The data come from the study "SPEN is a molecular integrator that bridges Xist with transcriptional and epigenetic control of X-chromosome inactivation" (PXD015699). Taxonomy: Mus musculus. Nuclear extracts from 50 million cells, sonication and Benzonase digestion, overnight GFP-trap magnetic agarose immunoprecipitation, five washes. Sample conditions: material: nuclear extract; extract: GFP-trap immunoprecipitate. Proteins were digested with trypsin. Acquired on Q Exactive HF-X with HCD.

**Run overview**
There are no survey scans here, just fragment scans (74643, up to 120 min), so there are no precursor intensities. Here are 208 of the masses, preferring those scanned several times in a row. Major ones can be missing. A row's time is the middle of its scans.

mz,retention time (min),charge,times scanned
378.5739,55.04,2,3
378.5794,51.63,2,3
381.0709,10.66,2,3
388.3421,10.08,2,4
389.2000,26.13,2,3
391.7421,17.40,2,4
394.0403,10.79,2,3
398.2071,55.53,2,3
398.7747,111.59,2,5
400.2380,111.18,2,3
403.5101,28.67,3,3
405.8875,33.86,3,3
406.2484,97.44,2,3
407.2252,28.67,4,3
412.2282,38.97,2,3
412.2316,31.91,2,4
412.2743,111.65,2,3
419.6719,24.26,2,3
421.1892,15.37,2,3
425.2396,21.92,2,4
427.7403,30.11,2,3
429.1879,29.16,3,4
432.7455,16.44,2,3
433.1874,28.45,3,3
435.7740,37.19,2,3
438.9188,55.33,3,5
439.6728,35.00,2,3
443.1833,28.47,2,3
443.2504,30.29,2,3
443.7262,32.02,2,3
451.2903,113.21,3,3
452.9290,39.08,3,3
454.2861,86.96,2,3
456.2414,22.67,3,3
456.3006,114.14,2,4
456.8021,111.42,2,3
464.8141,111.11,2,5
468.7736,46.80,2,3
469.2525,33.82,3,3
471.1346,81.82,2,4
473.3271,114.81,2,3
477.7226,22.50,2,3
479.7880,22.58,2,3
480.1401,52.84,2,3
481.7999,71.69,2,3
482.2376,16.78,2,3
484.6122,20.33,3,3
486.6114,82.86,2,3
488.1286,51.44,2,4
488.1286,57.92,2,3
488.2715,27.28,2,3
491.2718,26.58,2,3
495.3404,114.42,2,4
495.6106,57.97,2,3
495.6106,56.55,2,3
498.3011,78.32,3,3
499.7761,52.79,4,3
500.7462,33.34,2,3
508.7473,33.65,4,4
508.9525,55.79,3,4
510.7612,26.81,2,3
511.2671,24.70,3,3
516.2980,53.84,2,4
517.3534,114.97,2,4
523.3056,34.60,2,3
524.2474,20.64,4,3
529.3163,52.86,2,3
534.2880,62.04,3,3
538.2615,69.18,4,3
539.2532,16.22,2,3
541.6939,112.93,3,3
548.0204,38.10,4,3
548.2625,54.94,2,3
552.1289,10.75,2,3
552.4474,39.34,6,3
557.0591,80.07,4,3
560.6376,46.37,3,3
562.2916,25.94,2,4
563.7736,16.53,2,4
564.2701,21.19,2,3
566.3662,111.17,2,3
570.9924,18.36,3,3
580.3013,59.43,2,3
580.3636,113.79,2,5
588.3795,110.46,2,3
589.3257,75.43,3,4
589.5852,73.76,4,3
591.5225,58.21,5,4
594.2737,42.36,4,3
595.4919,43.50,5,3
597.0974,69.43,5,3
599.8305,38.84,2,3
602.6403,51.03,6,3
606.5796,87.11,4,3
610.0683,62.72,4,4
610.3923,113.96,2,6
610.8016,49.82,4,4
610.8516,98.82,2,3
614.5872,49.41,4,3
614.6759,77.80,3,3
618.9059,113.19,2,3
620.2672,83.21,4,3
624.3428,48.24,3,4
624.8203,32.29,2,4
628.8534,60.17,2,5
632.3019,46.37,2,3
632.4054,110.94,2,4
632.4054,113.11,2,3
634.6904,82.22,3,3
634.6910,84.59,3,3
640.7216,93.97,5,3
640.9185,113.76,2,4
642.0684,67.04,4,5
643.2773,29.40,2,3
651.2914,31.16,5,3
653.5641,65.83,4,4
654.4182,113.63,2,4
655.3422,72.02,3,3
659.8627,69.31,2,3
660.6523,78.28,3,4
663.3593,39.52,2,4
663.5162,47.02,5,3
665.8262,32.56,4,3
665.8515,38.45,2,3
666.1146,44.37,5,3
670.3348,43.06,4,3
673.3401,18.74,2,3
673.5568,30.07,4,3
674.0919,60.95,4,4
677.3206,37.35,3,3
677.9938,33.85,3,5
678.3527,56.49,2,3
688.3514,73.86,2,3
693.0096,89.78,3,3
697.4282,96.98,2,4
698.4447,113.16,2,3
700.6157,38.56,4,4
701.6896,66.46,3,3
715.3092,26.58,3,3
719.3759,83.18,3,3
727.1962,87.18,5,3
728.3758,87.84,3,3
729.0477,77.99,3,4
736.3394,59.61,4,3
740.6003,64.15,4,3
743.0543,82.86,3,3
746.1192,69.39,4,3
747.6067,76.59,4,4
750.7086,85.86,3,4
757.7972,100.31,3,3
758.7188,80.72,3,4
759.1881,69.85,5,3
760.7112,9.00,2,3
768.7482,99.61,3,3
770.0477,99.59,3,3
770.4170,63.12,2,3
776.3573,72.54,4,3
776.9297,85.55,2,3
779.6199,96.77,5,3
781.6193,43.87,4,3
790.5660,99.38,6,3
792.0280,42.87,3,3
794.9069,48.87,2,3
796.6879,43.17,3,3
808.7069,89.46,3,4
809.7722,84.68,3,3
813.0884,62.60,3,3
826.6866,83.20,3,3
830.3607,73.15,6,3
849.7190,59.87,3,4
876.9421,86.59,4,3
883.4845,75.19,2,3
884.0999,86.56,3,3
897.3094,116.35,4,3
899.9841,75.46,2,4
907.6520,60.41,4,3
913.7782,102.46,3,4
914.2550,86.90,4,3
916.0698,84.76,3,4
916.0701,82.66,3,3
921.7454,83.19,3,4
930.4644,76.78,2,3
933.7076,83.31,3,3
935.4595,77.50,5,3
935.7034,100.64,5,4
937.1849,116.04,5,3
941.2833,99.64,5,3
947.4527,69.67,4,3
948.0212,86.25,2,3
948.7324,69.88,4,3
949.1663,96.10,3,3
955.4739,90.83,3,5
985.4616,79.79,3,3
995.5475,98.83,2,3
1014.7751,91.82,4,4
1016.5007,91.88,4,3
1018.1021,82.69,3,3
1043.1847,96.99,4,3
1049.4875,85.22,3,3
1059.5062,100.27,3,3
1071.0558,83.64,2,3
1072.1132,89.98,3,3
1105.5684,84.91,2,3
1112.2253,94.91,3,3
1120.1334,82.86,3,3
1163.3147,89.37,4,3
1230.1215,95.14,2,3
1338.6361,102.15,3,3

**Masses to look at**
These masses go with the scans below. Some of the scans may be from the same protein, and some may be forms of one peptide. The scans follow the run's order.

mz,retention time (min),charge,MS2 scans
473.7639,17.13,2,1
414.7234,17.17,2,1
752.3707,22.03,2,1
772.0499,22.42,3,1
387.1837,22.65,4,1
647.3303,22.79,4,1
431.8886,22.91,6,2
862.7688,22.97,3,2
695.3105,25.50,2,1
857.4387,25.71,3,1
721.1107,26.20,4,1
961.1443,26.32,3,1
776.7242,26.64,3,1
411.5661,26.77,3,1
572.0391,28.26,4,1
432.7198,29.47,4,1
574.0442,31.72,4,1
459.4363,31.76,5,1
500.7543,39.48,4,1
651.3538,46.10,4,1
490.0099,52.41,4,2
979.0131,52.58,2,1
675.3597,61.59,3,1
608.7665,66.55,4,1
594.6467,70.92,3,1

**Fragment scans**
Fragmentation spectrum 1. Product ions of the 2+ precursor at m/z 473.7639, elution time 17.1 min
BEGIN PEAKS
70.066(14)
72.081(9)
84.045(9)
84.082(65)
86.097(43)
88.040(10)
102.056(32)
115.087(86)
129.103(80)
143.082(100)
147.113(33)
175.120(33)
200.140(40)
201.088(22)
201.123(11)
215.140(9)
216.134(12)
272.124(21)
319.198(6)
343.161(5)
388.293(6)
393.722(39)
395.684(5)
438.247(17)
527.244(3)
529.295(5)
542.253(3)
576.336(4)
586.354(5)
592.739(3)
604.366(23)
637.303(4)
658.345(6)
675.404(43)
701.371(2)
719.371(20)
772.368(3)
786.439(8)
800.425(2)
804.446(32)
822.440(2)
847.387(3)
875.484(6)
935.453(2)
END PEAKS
Peptide call: AAEAESKLK
Match probability: 0.99
Identified fragments: 84.05 is immonium E-H2O; 84.08 is immonium K-NH3; 86.10 is immonium L/I; 102.06 is immonium E; 115.09 is a2; 129.10 is y1-H2O; 143.08 is b2; 147.11 is y1; 201.09 is int. AE; 216.13 is int. SK; 272.12 is b3; 343.16 is b4; 388.29 is y3; 393.72 is y7-H2O²⁺; 438.25 is y8²⁺; 586.35 is y5-H2O; 604.37 is y5; 675.40 is y6; 786.44 is y7-H2O; 804.45 is y7; 875.48 is y8

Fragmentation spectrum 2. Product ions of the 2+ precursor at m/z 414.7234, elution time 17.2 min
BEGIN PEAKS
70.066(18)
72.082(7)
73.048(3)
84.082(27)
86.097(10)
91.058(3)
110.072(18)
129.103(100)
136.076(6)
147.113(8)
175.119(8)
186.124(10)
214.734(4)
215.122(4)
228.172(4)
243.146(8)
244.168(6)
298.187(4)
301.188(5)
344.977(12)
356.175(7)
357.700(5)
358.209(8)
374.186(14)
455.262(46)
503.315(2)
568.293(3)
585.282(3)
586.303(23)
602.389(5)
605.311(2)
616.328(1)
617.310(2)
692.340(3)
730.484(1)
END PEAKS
Peptide call: GGKMPGGPK
Match probability: 0.99
Identified fragments: 70.07 is immonium P; 84.08 is immonium K-NH3; 129.10 is y1-H2O; 147.11 is y1; 243.15 is b3; 244.17 is y2; 301.19 is y3; 356.18 is b4-H2O; 357.70 is y7²⁺; 358.21 is y4; 374.19 is b4; 455.26 is y5; 585.28 is b7; 586.30 is y6

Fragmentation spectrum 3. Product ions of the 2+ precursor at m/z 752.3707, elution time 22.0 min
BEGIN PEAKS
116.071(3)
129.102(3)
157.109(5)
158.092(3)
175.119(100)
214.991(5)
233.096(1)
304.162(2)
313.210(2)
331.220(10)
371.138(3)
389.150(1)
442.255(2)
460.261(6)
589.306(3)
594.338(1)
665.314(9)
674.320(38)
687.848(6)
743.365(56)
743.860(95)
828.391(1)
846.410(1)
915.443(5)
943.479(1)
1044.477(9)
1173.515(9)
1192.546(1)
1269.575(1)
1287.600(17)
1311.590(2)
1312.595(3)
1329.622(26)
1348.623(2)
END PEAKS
Peptide call: EMQLRQEEERR
Match probability: 0.99
Identified fragments: 157.11 is y1-H2O; 158.09 is y1-NH3; 175.12 is y1; 233.10 is a2; 313.21 is y2-H2O; 331.22 is y2; 371.14 is b3-H2O; 389.15 is b3; 442.26 is y3-H2O; 460.26 is y3; 589.31 is y4; 665.31 is b10²⁺; 687.85 is y10²⁺; 743.37 is p-H2O²⁺; 743.86 is p-NH3²⁺; 828.39 is y6-H2O; 846.41 is y6; 915.44 is b7; 1044.48 is b8; 1173.52 is b9; 1312.60 is b10-NH3; 1329.62 is b10

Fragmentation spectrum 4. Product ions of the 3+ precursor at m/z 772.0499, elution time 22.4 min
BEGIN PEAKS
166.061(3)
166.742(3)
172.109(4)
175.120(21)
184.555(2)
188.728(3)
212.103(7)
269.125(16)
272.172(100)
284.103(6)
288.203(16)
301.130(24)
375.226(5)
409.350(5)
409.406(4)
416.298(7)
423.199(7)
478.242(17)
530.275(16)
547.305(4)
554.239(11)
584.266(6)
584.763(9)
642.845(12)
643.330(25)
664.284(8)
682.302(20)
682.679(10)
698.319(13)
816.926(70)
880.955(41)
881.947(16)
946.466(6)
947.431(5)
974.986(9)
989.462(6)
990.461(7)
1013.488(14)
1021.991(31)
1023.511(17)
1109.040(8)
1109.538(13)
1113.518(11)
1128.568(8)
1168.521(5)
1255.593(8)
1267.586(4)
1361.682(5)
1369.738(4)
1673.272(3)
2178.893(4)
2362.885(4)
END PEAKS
Peptide call: PGGGPGMGAPGGHPKPPHRGGGEPR
Match probability: 0.90
Identified fragments: 175.12 is y1; 212.10 is b3; 269.13 is b4; 272.17 is y2; 423.20 is b6; 530.28 is y10²⁺; 554.24 is b7; 642.85 is y12²⁺; 664.28 is b9-H2O; 682.30 is b9; 816.93 is y16²⁺; 880.96 is y18²⁺; 946.47 is y19²⁺; 974.99 is y20²⁺; 1013.49 is b23-NH3²⁺; 1021.99 is b23²⁺; 1023.51 is y21²⁺; 1109.04 is y24²⁺; 1109.54 is y24²⁺ isotope; 1255.59 is b15

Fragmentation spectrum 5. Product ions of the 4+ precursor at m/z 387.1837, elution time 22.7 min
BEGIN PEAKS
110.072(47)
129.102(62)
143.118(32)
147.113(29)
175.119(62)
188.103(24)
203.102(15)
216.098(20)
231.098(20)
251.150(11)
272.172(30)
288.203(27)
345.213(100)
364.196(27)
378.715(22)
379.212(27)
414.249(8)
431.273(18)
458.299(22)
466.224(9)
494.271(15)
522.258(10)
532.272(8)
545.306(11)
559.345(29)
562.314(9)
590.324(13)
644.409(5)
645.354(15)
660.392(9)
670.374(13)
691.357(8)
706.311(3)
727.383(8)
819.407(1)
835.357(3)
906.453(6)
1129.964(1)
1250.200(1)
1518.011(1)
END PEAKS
Peptide call: MEELHSQEMQKR
Match probability: 0.99
Identified fragments: 110.07 is immonium H; 175.12 is y1; 414.25 is y3-NH3; 431.27 is y3; 522.26 is y8²⁺; 562.31 is y4; 691.36 is y5; 819.41 is y6; 906.45 is y7

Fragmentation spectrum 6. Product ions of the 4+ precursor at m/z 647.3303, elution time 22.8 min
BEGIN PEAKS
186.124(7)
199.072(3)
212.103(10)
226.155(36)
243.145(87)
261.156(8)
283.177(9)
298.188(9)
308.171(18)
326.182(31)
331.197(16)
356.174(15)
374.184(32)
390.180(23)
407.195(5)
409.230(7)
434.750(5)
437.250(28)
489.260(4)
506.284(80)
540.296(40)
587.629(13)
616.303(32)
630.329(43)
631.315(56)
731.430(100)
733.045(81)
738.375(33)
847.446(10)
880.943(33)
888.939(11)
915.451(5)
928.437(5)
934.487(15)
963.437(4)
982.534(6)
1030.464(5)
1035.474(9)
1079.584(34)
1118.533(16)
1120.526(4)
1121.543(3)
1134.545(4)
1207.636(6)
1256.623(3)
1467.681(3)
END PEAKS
Peptide call: GGKMPGGPKPGGGPGM[Oxidation]GAPGGHPKPPHR
Match probability: 0.80
Close rivals: GGKM[Oxidation]PGGPKPGGGPGMGAPGGHPKPPHR (0.05)
Identified fragments, taking the likeliest candidate: 186.12 is int. GK; 212.10 is int. PGG; 226.16 is int. PK; 243.15 is b3; 283.18 is int. GPK; 356.17 is b4-H2O; 374.18 is b4; 409.23 is y3; 434.75 is y7²⁺; 437.25 is int. PGGPK; 489.26 is y4-NH3; 506.28 is y4; 540.30 is y10²⁺; 731.43 is y6; 738.38 is y24³⁺; 888.94 is y19²⁺; 928.44 is b22²⁺; 982.53 is y9; 1079.58 is y10; 1207.64 is y12; 1256.62 is y27-NH3²⁺
Probably co-isolated: SGSQSSTSQLPSK, charge 2, m/z 647.32; its peaks: 331.20 is y3; 847.45 is y8; 934.49 is y9; 963.44 is b10

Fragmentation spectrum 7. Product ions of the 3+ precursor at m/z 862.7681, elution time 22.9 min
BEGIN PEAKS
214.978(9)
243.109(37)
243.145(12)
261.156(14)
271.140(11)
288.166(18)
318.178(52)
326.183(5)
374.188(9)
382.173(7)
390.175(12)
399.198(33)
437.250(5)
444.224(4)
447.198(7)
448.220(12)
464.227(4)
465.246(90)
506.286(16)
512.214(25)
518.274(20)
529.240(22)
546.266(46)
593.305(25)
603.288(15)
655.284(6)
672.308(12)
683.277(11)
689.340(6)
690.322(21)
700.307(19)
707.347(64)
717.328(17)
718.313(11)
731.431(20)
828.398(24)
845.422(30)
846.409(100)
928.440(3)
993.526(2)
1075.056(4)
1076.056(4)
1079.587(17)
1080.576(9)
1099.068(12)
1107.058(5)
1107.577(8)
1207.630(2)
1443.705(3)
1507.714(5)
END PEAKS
Peptide call: GGKMPGGPKPGGGPGM[Oxidation]GAPGGHPKPPHR
Match probability: 0.35
Close rivals: GGKM[Oxidation]PGGPKPGGGPGMGAPGGHPKPPHR (0.25)
Identified fragments, taking the likeliest candidate: 243.15 is b3; 374.19 is b4; 506.29 is y4; 690.32 is b16²⁺; 731.43 is y6; 928.44 is b22²⁺; 1075.06 is y24-CH4SO²⁺; 1079.59 is y10; 1107.06 is y24²⁺; 1207.63 is y12; 1507.71 is b18

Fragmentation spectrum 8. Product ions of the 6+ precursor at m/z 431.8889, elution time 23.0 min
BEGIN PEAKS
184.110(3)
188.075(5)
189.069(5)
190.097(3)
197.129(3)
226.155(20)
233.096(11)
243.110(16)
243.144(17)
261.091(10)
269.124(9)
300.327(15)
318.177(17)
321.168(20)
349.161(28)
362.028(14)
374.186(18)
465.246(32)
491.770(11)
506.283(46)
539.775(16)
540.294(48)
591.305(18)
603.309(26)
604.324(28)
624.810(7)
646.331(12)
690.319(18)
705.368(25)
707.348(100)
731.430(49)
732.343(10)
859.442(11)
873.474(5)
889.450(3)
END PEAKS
Peptide call: GGKMPGGPKPGGGPGM[Oxidation]GAPGGHPKPPHR
Match probability: 0.80
Close rivals: GGKM[Oxidation]PGGPKPGGGPGMGAPGGHPKPPHR (0.05)
Identified fragments, taking the likeliest candidate: 243.14 is b3; 269.12 is int. PGGG; 349.16 is int. PGGH; 374.19 is b4; 491.77 is y9²⁺; 506.28 is y4; 539.78 is b13²⁺; 540.29 is y10²⁺; 604.32 is y12²⁺; 690.32 is b16²⁺; 731.43 is y6

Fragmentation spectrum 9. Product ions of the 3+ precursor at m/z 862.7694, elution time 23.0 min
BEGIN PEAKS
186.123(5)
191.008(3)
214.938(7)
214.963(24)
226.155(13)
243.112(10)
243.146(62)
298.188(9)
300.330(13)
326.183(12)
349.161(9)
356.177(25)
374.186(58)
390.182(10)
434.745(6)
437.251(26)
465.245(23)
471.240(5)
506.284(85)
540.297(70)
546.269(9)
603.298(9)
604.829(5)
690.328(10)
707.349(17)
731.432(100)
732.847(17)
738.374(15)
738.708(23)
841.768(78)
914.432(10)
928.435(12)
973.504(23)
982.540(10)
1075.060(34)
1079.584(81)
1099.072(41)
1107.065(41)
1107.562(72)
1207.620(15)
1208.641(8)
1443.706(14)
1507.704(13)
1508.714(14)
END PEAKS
Peptide call: GGKMPGGPKPGGGPGM[Oxidation]GAPGGHPKPPHR
Match probability: 0.85
Identified fragments: 186.12 is int. GK; 226.16 is int. PK; 243.15 is b3; 349.16 is int. PGGH; 356.18 is b4-H2O; 374.19 is b4; 434.75 is y7²⁺; 437.25 is int. PGGPK; 471.24 is b5; 506.28 is y4; 540.30 is y10²⁺; 690.33 is b16²⁺; 731.43 is y6; 928.44 is b22²⁺; 982.54 is y9; 1075.06 is y24-CH4SO²⁺; 1079.58 is y10; 1107.07 is y24²⁺; 1107.56 is y24²⁺ isotope; 1207.62 is y12; 1507.70 is b18; 1508.71 is b18 isotope

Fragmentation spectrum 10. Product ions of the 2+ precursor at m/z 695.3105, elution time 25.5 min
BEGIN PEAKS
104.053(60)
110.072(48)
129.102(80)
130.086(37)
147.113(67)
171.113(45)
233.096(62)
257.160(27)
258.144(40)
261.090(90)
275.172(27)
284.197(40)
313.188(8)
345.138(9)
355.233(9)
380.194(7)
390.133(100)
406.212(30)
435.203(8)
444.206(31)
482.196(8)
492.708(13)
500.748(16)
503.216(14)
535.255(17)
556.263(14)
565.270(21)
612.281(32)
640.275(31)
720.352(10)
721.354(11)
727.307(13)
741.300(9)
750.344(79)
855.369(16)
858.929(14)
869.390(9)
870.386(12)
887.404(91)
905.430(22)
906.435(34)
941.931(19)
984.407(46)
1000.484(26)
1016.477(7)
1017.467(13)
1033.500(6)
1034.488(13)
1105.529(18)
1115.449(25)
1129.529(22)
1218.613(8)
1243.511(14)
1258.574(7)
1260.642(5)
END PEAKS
Relative to scan 5, the neutral mass is about 156.10 Da lighter. Shifted by that mass, divided by the ion's charge: scan 5's y3 to 275.17 (y2 here), y4 to 406.21 (y3 here), y5 to 535.26 (y4 here), y7 to 750.34 (y6 here), y8²⁺ to 444.21 (y7²⁺ here).
Peptide call: MEELHSQEMQK
Match probability: 0.99
Identified fragments: 104.05 is immonium M; 110.07 is immonium H; 129.10 is y1-H2O; 130.09 is y1-NH3; 147.11 is y1; 233.10 is a2; 257.16 is y2-H2O; 258.14 is y2-NH3; 261.09 is b2; 275.17 is y2; 345.14 is int. SQE; 380.19 is int. ELH; 390.13 is b3; 406.21 is y3; 435.20 is y7-H2O²⁺; 444.21 is y7²⁺; 482.20 is int. HSQE; 492.71 is b8²⁺; 500.75 is y8²⁺; 503.22 is b4; 535.26 is y4; 556.26 is y9-H2O²⁺; 565.27 is y9²⁺; 612.28 is a5; 640.28 is b5; 727.31 is b6; 750.34 is y6; 855.37 is b7; 869.39 is y7-H2O; 887.40 is y7; 984.41 is b8; 1000.48 is y8; 1115.45 is b9; 1129.53 is y9; 1243.51 is b10; 1258.57 is y10
Probably co-isolated: AVLAQGQSSEQAAK, charge 2, m/z 694.36; its peaks: 171.11 is b2; 284.20 is b3; 355.23 is b4; 720.35 is y7; 905.43 is y9

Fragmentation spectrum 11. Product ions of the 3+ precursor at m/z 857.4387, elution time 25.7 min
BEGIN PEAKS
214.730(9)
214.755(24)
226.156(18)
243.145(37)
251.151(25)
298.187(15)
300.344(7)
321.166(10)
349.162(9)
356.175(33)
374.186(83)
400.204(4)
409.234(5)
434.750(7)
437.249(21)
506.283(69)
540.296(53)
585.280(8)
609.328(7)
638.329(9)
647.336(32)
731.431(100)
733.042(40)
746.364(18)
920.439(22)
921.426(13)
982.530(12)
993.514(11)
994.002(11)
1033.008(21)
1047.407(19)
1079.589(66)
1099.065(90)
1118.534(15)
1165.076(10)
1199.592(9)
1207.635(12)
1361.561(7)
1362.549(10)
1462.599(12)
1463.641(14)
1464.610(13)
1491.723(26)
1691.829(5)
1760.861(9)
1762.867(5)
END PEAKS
Compared with scan 9, this peptide measures about 15.99 Da lighter. Recurring here: scan 9's b4, y4, y6, y7²⁺, y9, y10, y10²⁺ and y12. Moved by the same mass, divided by the ion's charge: that scan's b18 to 1491.72, b22²⁺ to 920.44, y24²⁺ to 1099.07.
Peptide call: GGKMPGGPKPGGGPGMGAPGGHPKPPHR
Match probability: 0.90
Identified fragments: 226.16 is int. PK; 243.15 is b3; 349.16 is int. PGGH; 356.18 is b4-H2O; 374.19 is b4; 409.23 is y3; 434.75 is y7²⁺; 437.25 is int. PGGPK; 506.28 is y4; 540.30 is y10²⁺; 585.28 is b7; 731.43 is y6; 746.36 is b18²⁺; 920.44 is b22²⁺; 982.53 is y9; 993.51 is y21²⁺; 1033.01 is b24²⁺; 1079.59 is y10; 1099.07 is y24²⁺; 1207.64 is y12; 1491.72 is b18; 1760.86 is y19

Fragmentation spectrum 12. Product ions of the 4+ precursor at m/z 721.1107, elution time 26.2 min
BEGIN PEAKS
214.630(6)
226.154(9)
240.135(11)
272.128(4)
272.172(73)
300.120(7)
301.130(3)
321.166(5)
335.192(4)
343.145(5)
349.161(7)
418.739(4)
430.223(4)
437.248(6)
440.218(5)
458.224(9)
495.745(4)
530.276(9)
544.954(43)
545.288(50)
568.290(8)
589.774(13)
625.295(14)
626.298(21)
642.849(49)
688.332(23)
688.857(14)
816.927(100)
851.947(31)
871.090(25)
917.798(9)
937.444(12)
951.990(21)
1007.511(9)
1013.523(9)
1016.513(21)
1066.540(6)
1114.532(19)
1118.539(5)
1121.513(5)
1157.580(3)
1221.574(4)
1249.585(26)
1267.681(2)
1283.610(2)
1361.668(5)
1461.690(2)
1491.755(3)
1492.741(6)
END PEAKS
Compared with scan 4, this peptide measures about 567.29 Da heavier. Recurring here: that scan's y2, y10²⁺, y12²⁺ and y16²⁺. Moved by the same mass: scan 4's b9 to 1249.59 (b15 here).
Peptide call: MPGGPKPGGGPGMGAPGGHPKPPHRGGGEPR
Match probability: 0.90
Identified fragments: 226.15 is int. PK; 272.17 is y2; 343.15 is b4; 349.16 is int. PGGH; 437.25 is int. PGGPK; 458.22 is b11-H2O²⁺; 495.75 is b12²⁺; 530.28 is y10²⁺; 544.95 is y16³⁺; 545.29 is y16³⁺ isotope; 568.29 is b6; 589.77 is b14²⁺; 625.30 is b15²⁺; 642.85 is y12²⁺; 816.93 is y16²⁺; 1157.58 is y25²⁺; 1249.59 is b15

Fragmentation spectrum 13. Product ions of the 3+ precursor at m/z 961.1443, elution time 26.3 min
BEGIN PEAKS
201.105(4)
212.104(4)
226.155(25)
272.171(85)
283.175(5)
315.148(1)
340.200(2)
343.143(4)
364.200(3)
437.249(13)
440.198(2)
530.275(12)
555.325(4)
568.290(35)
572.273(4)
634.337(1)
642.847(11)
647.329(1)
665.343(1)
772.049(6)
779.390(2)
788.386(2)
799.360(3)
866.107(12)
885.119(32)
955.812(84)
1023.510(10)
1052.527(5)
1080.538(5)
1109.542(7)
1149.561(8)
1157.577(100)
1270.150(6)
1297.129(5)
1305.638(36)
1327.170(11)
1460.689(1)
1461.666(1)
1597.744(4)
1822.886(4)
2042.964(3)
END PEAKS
Same neutral mass as scan 12, at another charge and at about the same time. Shared peaks include scan 12's b4, b6, y2, y10²⁺, y12²⁺ and y25²⁺.
Peptide call: MPGGPKPGGGPGMGAPGGHPKPPHRGGGEPR
Match probability: 0.90
Identified fragments: 201.11 is a2; 212.10 is int. PGG; 226.16 is int. PK; 272.17 is y2; 283.18 is int. GPK; 315.15 is a4; 340.20 is int. GGPK; 343.14 is b4; 437.25 is int. PGGPK; 440.20 is b5; 530.28 is y10²⁺; 568.29 is b6; 572.27 is y6; 634.34 is y12-NH3²⁺; 642.85 is y12²⁺; 647.33 is b7-H2O; 665.34 is b7; 779.39 is b9; 799.36 is b19²⁺; 866.11 is y28³⁺; 885.12 is y29³⁺; 1023.51 is y21²⁺; 1080.54 is y23²⁺; 1157.58 is y25²⁺; 1270.15 is y27²⁺; 1297.13 is b29-NH3²⁺; 1305.64 is b29²⁺; 1327.17 is y29²⁺; 1460.69 is b18; 1597.74 is b19; 1822.89 is b21

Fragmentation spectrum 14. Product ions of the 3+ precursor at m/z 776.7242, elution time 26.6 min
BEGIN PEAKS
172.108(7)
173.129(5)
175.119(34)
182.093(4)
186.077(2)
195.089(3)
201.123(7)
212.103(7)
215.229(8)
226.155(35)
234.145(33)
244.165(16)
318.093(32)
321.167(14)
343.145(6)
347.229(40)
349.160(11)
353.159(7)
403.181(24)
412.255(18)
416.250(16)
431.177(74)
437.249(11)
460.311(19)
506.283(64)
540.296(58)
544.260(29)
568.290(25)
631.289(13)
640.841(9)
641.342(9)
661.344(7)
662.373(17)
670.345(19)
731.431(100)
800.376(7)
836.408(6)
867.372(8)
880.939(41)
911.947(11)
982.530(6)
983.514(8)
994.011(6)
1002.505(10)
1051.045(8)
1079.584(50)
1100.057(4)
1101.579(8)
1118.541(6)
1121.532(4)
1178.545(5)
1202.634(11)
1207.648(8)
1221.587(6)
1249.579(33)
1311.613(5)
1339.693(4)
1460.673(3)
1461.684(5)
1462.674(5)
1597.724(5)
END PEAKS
Against scan 11, the neutral mass is about 242.14 Da lighter. Shared peaks include that scan's y4, y6, y9, y10, y10²⁺ and y12. Shifted by that mass, divided by the ion's charge: that scan's b7 to 343.15 (b4 here), b18 to 1249.58 (b15 here), b24²⁺ to 911.95 (b21²⁺ here).
Peptide call: MPGGPKPGGGPGMGAPGGHPKPPHR
Match probability: 0.90
Identified fragments: 175.12 is y1; 195.09 is int. GH; 212.10 is int. PGG; 226.16 is int. PK; 343.15 is b4; 349.16 is int. PGGH; 437.25 is int. PGGPK; 506.28 is y4; 540.30 is y10²⁺; 568.29 is b6; 731.43 is y6; 836.41 is b10; 880.94 is y19²⁺; 911.95 is b21²⁺; 982.53 is y9; 1079.58 is y10; 1121.53 is b13; 1178.55 is b14; 1207.65 is y12; 1221.59 is a15; 1249.58 is b15; 1460.67 is b18; 1461.68 is b18 isotope; 1597.72 is b19

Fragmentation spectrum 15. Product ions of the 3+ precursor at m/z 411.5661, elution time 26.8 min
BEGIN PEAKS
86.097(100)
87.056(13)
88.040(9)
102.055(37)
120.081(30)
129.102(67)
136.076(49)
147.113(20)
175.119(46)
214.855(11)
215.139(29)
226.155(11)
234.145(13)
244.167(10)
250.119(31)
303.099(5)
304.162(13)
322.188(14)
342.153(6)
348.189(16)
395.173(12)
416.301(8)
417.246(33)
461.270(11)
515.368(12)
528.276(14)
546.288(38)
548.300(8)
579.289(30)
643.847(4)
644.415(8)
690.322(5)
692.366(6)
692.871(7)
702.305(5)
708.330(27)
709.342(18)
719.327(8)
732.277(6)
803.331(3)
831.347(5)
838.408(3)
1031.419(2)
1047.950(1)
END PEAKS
Peptide call: KLLENSSLNSK
Match probability: 0.99
Identified fragments: 86.10 is immonium L/I; 87.06 is immonium N; 102.06 is immonium E; 129.10 is y1-H2O; 147.11 is y1; 234.15 is y2; 348.19 is y3; 461.27 is y4; 548.30 is y5

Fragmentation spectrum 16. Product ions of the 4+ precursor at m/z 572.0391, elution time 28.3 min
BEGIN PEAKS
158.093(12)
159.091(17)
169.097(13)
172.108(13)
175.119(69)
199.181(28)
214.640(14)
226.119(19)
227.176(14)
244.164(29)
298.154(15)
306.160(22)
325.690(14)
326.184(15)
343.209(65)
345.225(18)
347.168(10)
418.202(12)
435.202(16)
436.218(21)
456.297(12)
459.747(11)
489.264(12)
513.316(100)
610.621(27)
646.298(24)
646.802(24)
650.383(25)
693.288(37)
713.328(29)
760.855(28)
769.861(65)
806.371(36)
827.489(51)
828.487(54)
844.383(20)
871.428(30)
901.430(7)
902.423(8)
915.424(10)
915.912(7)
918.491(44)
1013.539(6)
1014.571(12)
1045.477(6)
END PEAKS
Peptide call: LDGERPGPNRNNMSPHGIPAR
Match probability: 0.90
Identified fragments: 158.09 is y1-NH3; 169.10 is int. PA; 172.11 is y3²⁺; 175.12 is y1; 325.69 is y6²⁺; 326.18 is y3-NH3; 343.21 is y3; 456.30 is y4; 513.32 is y5; 610.62 is b17³⁺; 760.86 is b14-H2O²⁺; 769.86 is b14²⁺; 915.42 is b17²⁺

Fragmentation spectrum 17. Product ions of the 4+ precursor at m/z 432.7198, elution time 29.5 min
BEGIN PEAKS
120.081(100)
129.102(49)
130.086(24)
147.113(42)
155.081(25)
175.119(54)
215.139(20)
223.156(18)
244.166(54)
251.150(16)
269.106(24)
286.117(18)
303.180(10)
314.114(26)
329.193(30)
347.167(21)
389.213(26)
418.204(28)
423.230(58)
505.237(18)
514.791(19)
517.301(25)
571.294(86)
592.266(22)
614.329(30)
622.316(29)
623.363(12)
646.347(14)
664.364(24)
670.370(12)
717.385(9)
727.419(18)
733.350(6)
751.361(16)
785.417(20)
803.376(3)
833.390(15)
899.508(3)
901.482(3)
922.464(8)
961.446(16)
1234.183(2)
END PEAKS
Peptide call: TERFGQGGAGPVGGQGPR
Match probability: 0.90
Identified fragments: 120.08 is immonium F; 175.12 is y1; 329.19 is y3; 571.29 is y6; 833.39 is b8; 961.45 is b10

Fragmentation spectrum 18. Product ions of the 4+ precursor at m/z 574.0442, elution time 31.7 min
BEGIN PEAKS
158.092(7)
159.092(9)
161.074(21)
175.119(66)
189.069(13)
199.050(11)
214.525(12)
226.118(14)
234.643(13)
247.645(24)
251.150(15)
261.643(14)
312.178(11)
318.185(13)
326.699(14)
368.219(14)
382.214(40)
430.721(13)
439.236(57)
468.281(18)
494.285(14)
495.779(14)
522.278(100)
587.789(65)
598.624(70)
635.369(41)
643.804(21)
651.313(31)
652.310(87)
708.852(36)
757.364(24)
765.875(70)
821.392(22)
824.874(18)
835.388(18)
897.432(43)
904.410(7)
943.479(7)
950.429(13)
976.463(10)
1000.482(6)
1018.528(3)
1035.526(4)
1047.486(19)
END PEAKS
Peptide call: VREHLQNLENSAFTADRHR
Match probability: 0.99
Identified fragments: 158.09 is y1-NH3; 175.12 is y1; 234.64 is y3²⁺; 251.15 is int. HL; 261.64 is b4²⁺; 312.18 is y2; 318.19 is b5²⁺; 382.21 is b6²⁺; 430.72 is b7-NH3²⁺; 439.24 is b7²⁺; 468.28 is y3; 494.29 is a4; 495.78 is b8²⁺; 522.28 is b4; 587.79 is y10²⁺; 635.37 is b5; 652.31 is y11²⁺; 708.85 is y12²⁺; 757.36 is y13-NH3²⁺; 765.88 is y13²⁺; 821.39 is y14-NH3²⁺

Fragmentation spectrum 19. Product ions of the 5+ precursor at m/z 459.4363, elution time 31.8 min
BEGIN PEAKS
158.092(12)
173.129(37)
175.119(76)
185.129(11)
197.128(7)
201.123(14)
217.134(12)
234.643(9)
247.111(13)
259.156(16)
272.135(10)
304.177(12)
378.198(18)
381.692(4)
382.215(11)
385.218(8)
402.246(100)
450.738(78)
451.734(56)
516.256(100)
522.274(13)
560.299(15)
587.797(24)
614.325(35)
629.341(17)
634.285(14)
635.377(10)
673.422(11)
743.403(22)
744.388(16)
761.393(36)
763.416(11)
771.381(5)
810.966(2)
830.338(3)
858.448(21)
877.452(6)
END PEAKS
Same neutral mass as scan 18, at another charge and at about the same time. Shared peaks include scan 18's b4, b6²⁺, y1, y3²⁺ and y10²⁺.
Peptide call: VREHLQNLENSAFTADRHR
Match probability: 0.99
Identified fragments: 158.09 is y1-NH3; 175.12 is y1; 234.64 is y3²⁺; 378.20 is y6²⁺; 382.22 is b6²⁺; 385.22 is b3; 451.73 is y7²⁺; 522.27 is b4; 560.30 is b9²⁺; 587.80 is y10²⁺; 763.42 is b6; 877.45 is b7
Probably co-isolated: RFPDLNR, charge 2, m/z 459.25; its peaks: 304.18 is b2; 402.25 is y3; 516.26 is b4; 614.33 is y5; 629.34 is b5; 761.39 is y6

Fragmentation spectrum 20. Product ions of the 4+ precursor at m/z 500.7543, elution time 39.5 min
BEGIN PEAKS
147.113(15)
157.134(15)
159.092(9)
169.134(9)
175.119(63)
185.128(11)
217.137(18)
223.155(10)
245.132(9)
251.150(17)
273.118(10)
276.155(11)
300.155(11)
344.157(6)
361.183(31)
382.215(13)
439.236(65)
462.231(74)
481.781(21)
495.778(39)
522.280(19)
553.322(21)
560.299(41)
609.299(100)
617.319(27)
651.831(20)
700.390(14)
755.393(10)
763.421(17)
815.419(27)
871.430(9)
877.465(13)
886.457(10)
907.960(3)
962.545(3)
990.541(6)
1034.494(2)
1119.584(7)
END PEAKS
Relative to scan 19, the neutral mass is about 293.16 Da lighter. The peaks in common include that scan's b4, b6, b6²⁺, b7, b9²⁺ and y1.
Peptide call: VREHLQNLENSAFTADR
Match probability: 0.99
Identified fragments: 175.12 is y1; 223.16 is int. HL-CO; 251.15 is int. HL; 273.12 is y2-NH3; 344.16 is y3-NH3; 361.18 is y3; 382.22 is b6²⁺; 439.24 is b7²⁺; 462.23 is y4; 495.78 is b8²⁺; 522.28 is b4; 560.30 is b9²⁺; 609.30 is y5; 617.32 is b10²⁺; 651.83 is b11-H2O²⁺; 763.42 is b6; 877.47 is b7; 990.54 is b8; 1119.58 is b9

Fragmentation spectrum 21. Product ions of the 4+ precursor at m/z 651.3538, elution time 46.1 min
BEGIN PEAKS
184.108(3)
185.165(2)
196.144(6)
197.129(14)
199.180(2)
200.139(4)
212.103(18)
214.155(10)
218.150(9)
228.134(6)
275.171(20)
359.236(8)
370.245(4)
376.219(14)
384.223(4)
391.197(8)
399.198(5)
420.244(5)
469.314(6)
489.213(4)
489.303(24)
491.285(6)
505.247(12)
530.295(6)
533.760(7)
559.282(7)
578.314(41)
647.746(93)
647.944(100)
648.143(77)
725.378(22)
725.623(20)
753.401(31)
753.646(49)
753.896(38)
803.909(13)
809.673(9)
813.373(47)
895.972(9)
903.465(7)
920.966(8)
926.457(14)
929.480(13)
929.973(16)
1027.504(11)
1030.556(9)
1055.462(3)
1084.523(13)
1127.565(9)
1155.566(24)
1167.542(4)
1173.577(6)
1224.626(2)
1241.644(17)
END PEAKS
Peptide call: LKQVYIPNYNKPNPNQISASSVK
Match probability: 0.90
Identified fragments: 370.25 is b3; 420.24 is y4; 469.31 is b4; 491.29 is y5; 578.31 is y6; 920.97 is y17-NH3²⁺; 929.48 is y17²⁺; 1030.56 is y10; 1127.57 is y11-NH3; 1224.63 is y12-NH3; 1241.64 is y12

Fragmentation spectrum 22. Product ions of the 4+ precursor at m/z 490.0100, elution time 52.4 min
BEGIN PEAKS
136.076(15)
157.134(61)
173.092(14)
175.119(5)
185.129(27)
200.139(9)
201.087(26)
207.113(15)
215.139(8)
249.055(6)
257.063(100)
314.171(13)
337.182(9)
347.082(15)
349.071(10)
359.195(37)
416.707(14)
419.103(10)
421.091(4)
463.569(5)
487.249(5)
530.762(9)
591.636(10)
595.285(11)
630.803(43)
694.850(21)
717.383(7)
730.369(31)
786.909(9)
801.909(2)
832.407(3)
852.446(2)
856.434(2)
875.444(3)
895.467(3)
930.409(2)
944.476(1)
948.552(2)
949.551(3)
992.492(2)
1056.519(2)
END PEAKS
Peptide call: ALAEIAKAELDDTPMRGR
Match probability: 0.98
Identified fragments: 157.13 is a2; 173.09 is int. AE-CO; 175.12 is y1; 185.13 is b2; 200.14 is int. AK; 201.09 is int. AE; 314.17 is int. LAE; 359.20 is y6²⁺; 416.71 is y7²⁺; 463.57 is y12³⁺; 487.25 is y13³⁺; 530.76 is y9²⁺; 591.64 is y16³⁺; 595.29 is y10²⁺; 630.80 is y11²⁺; 694.85 is y12²⁺; 717.38 is y6; 730.37 is y13²⁺; 786.91 is y14²⁺; 832.41 is y7; 930.41 is y8-NH3

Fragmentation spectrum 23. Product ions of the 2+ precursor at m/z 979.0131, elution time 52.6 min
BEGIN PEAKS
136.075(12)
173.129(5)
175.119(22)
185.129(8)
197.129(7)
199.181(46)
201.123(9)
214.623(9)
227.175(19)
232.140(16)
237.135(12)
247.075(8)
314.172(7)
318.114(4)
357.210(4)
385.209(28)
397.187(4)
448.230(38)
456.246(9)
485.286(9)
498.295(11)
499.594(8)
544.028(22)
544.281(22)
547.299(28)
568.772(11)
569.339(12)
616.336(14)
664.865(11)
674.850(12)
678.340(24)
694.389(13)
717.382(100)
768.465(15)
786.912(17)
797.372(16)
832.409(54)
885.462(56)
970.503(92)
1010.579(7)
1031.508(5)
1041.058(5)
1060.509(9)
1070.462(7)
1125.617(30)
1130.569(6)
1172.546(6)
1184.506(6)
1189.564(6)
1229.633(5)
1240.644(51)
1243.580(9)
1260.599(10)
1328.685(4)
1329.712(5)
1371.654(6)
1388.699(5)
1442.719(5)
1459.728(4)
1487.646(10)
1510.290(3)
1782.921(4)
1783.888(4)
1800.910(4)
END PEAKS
Same neutral mass as scan 22, at another charge and at about the same time. The peaks in common include that scan's b2, y1, y6, y7 and y14²⁺.
Peptide call: ALAEIAKAELDDTPMRGR
Match probability: 0.99
Identified fragments: 175.12 is y1; 185.13 is b2; 232.14 is y2; 314.17 is int. LAE; 385.21 is b4; 498.30 is b5; 616.34 is y5; 717.38 is y6; 768.47 is b8; 786.91 is y14²⁺; 832.41 is y7; 970.50 is p-NH3²⁺; 1010.58 is b10; 1125.62 is b11; 1172.55 is y10-NH3; 1189.56 is y10; 1240.64 is b12; 1243.58 is y11-NH3; 1260.60 is y11; 1388.70 is y12; 1442.72 is y13-NH3; 1459.73 is y13; 1782.92 is b17

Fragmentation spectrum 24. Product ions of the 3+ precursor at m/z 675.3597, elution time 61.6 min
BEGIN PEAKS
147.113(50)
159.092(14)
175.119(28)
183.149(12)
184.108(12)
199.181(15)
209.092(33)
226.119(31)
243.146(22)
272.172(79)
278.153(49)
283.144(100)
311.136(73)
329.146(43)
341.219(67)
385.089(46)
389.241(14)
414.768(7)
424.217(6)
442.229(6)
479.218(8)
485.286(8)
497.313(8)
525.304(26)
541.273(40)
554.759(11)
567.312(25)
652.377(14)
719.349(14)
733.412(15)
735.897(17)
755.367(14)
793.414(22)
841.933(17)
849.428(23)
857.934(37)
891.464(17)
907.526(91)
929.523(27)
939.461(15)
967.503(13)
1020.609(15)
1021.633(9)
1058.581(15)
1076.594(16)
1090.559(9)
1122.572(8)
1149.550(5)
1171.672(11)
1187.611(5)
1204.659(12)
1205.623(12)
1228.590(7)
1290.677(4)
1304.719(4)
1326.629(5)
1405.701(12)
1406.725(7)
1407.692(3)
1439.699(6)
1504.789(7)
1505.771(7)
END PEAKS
Peptide call: NKVDTYVQFPLRGLDMK
Match probability: 0.90
Identified fragments: 147.11 is y1; 226.12 is b2-NH3; 243.15 is b2; 278.15 is y2; 841.93 is y14²⁺; 891.46 is y15²⁺; 929.52 is y8; 1058.58 is y9-H2O; 1076.59 is y9; 1204.66 is y10
Probably co-isolated: EAQLPLLQDPPK, charge 2, m/z 674.88; its peaks: 329.15 is b3; 341.22 is y3; 442.23 is b4; 907.53 is y8; 1020.61 is y9

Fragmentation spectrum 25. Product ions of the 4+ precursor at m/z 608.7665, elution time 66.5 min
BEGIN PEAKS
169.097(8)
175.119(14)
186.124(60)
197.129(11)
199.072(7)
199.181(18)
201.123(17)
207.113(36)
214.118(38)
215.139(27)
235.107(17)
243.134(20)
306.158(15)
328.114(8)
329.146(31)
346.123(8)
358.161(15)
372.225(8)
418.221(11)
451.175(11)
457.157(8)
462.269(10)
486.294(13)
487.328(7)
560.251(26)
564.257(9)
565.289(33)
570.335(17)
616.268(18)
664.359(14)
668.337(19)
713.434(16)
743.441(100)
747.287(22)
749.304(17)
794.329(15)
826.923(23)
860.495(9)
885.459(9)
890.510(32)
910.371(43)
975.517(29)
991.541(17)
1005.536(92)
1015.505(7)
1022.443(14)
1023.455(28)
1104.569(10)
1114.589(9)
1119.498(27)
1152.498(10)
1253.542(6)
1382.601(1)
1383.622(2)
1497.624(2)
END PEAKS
Peptide call: unknown

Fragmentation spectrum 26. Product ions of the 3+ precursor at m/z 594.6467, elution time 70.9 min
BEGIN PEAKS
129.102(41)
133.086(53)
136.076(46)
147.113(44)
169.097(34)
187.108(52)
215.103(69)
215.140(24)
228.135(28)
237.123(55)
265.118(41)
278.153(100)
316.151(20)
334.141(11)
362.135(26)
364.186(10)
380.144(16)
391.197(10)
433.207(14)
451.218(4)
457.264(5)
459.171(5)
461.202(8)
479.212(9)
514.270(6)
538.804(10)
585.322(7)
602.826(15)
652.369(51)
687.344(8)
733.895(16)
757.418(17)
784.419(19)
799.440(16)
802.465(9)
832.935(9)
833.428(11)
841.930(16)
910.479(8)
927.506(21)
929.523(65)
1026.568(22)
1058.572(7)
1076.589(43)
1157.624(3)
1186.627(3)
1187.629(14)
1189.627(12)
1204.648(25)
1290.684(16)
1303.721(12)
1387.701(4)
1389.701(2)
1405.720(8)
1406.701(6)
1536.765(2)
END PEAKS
Against scan 24, this peptide measures about 242.14 Da lighter. Recurring here: that scan's y1, y2, y8, y9, y10 and y14²⁺.
Peptide call: VDTYVQFPLRGLDMK
Match probability: 0.99
Identified fragments: 129.10 is y1-H2O; 136.08 is immonium Y; 147.11 is y1; 187.11 is a2; 215.10 is b2; 228.14 is int. VQ; 237.12 is int. TY-CO; 265.12 is int. TY; 278.15 is y2; 316.15 is b3; 362.14 is int. DTY-H2O; 364.19 is int. TYV; 380.14 is int. DTY; 391.20 is int. YVQ; 451.22 is a4; 461.20 is b4-H2O; 479.21 is b4; 538.80 is y9²⁺; 602.83 is y10²⁺; 652.37 is y11²⁺; 733.90 is y12²⁺; 784.42 is y13²⁺; 832.94 is y14-H2O²⁺; 833.43 is y14-NH3²⁺; 841.93 is y14²⁺; 929.52 is y8; 1058.57 is y9-H2O; 1076.59 is y9; 1186.63 is y10-H2O; 1187.63 is y10-NH3; 1204.65 is y10; 1303.72 is y11

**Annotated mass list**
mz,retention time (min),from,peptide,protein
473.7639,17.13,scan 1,AAEAESKLK,Mta1 (or a close relative)
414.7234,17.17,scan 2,GGKMPGGPK,Sfpq
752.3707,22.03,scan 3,EMQLRQEEERR,Sfpq
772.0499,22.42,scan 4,PGGGPGMGAPGGHPKPPHRGGGEPR,Sfpq
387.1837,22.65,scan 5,MEELHSQEMQKR,Sfpq
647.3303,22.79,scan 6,GGKMPGGPKPGGGPGM[Oxidation]GAPGGHPKPPHR (site uncertain),Sfpq
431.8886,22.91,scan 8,GGKMPGGPKPGGGPGM[Oxidation]GAPGGHPKPPHR (site uncertain),Sfpq
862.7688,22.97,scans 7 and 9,GGKMPGGPKPGGGPGM[Oxidation]GAPGGHPKPPHR,Sfpq
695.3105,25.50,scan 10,MEELHSQEMQK,Sfpq
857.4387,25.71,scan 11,GGKMPGGPKPGGGPGMGAPGGHPKPPHR,Sfpq
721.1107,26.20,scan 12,MPGGPKPGGGPGMGAPGGHPKPPHRGGGEPR,Sfpq
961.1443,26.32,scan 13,MPGGPKPGGGPGMGAPGGHPKPPHRGGGEPR,Sfpq
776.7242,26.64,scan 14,MPGGPKPGGGPGMGAPGGHPKPPHR,Sfpq
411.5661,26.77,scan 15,KLLENSSLNSK,Usp3
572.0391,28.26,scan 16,LDGERPGPNRNNMSPHGIPAR,Mta1
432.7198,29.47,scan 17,TERFGQGGAGPVGGQGPR,Sfpq
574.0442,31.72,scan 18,VREHLQNLENSAFTADRHR,Usp3
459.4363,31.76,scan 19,VREHLQNLENSAFTADRHR,Usp3
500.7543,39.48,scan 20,VREHLQNLENSAFTADR,Usp3
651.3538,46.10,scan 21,LKQVYIPNYNKPNPNQISASSVK,Mta1
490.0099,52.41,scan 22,ALAEIAKAELDDTPMRGR,Sfpq
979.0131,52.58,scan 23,ALAEIAKAELDDTPMRGR,Sfpq
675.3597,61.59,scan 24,NKVDTYVQFPLRGLDMK,Usp3
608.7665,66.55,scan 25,no label,-
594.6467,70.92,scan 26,VDTYVQFPLRGLDMK,Usp3

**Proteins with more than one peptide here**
- Scans 1, 16 and 21: 3 peptides of Metastasis-associated protein MTA1 (Mta1, Q8K4B0). These scans cover residues 344-373 and 436-456 of its 715 residues. 1 of the peptides could also come from a close relative.
- Scans 2, 3, 4, 5, 6, 8, 9, 10, 11, 12, 13, 14, 17, 22 and 23: 10 peptides of Splicing factor, proline- and glutamine-rich (Sfpq, Q8VIJ6). These scans cover residues 201-234, 335-352, 541-552, 554-564 and 656-673 of its 699 residues. Scan 7 may belong here too.
- Scans 15, 18, 19, 20, 24 and 26: 5 peptides of Ubiquitin carboxyl-terminal hydrolase 3 (Usp3, Q91W36). These scans cover residues 114-132, 135-145 and 422-438 of its 520 residues.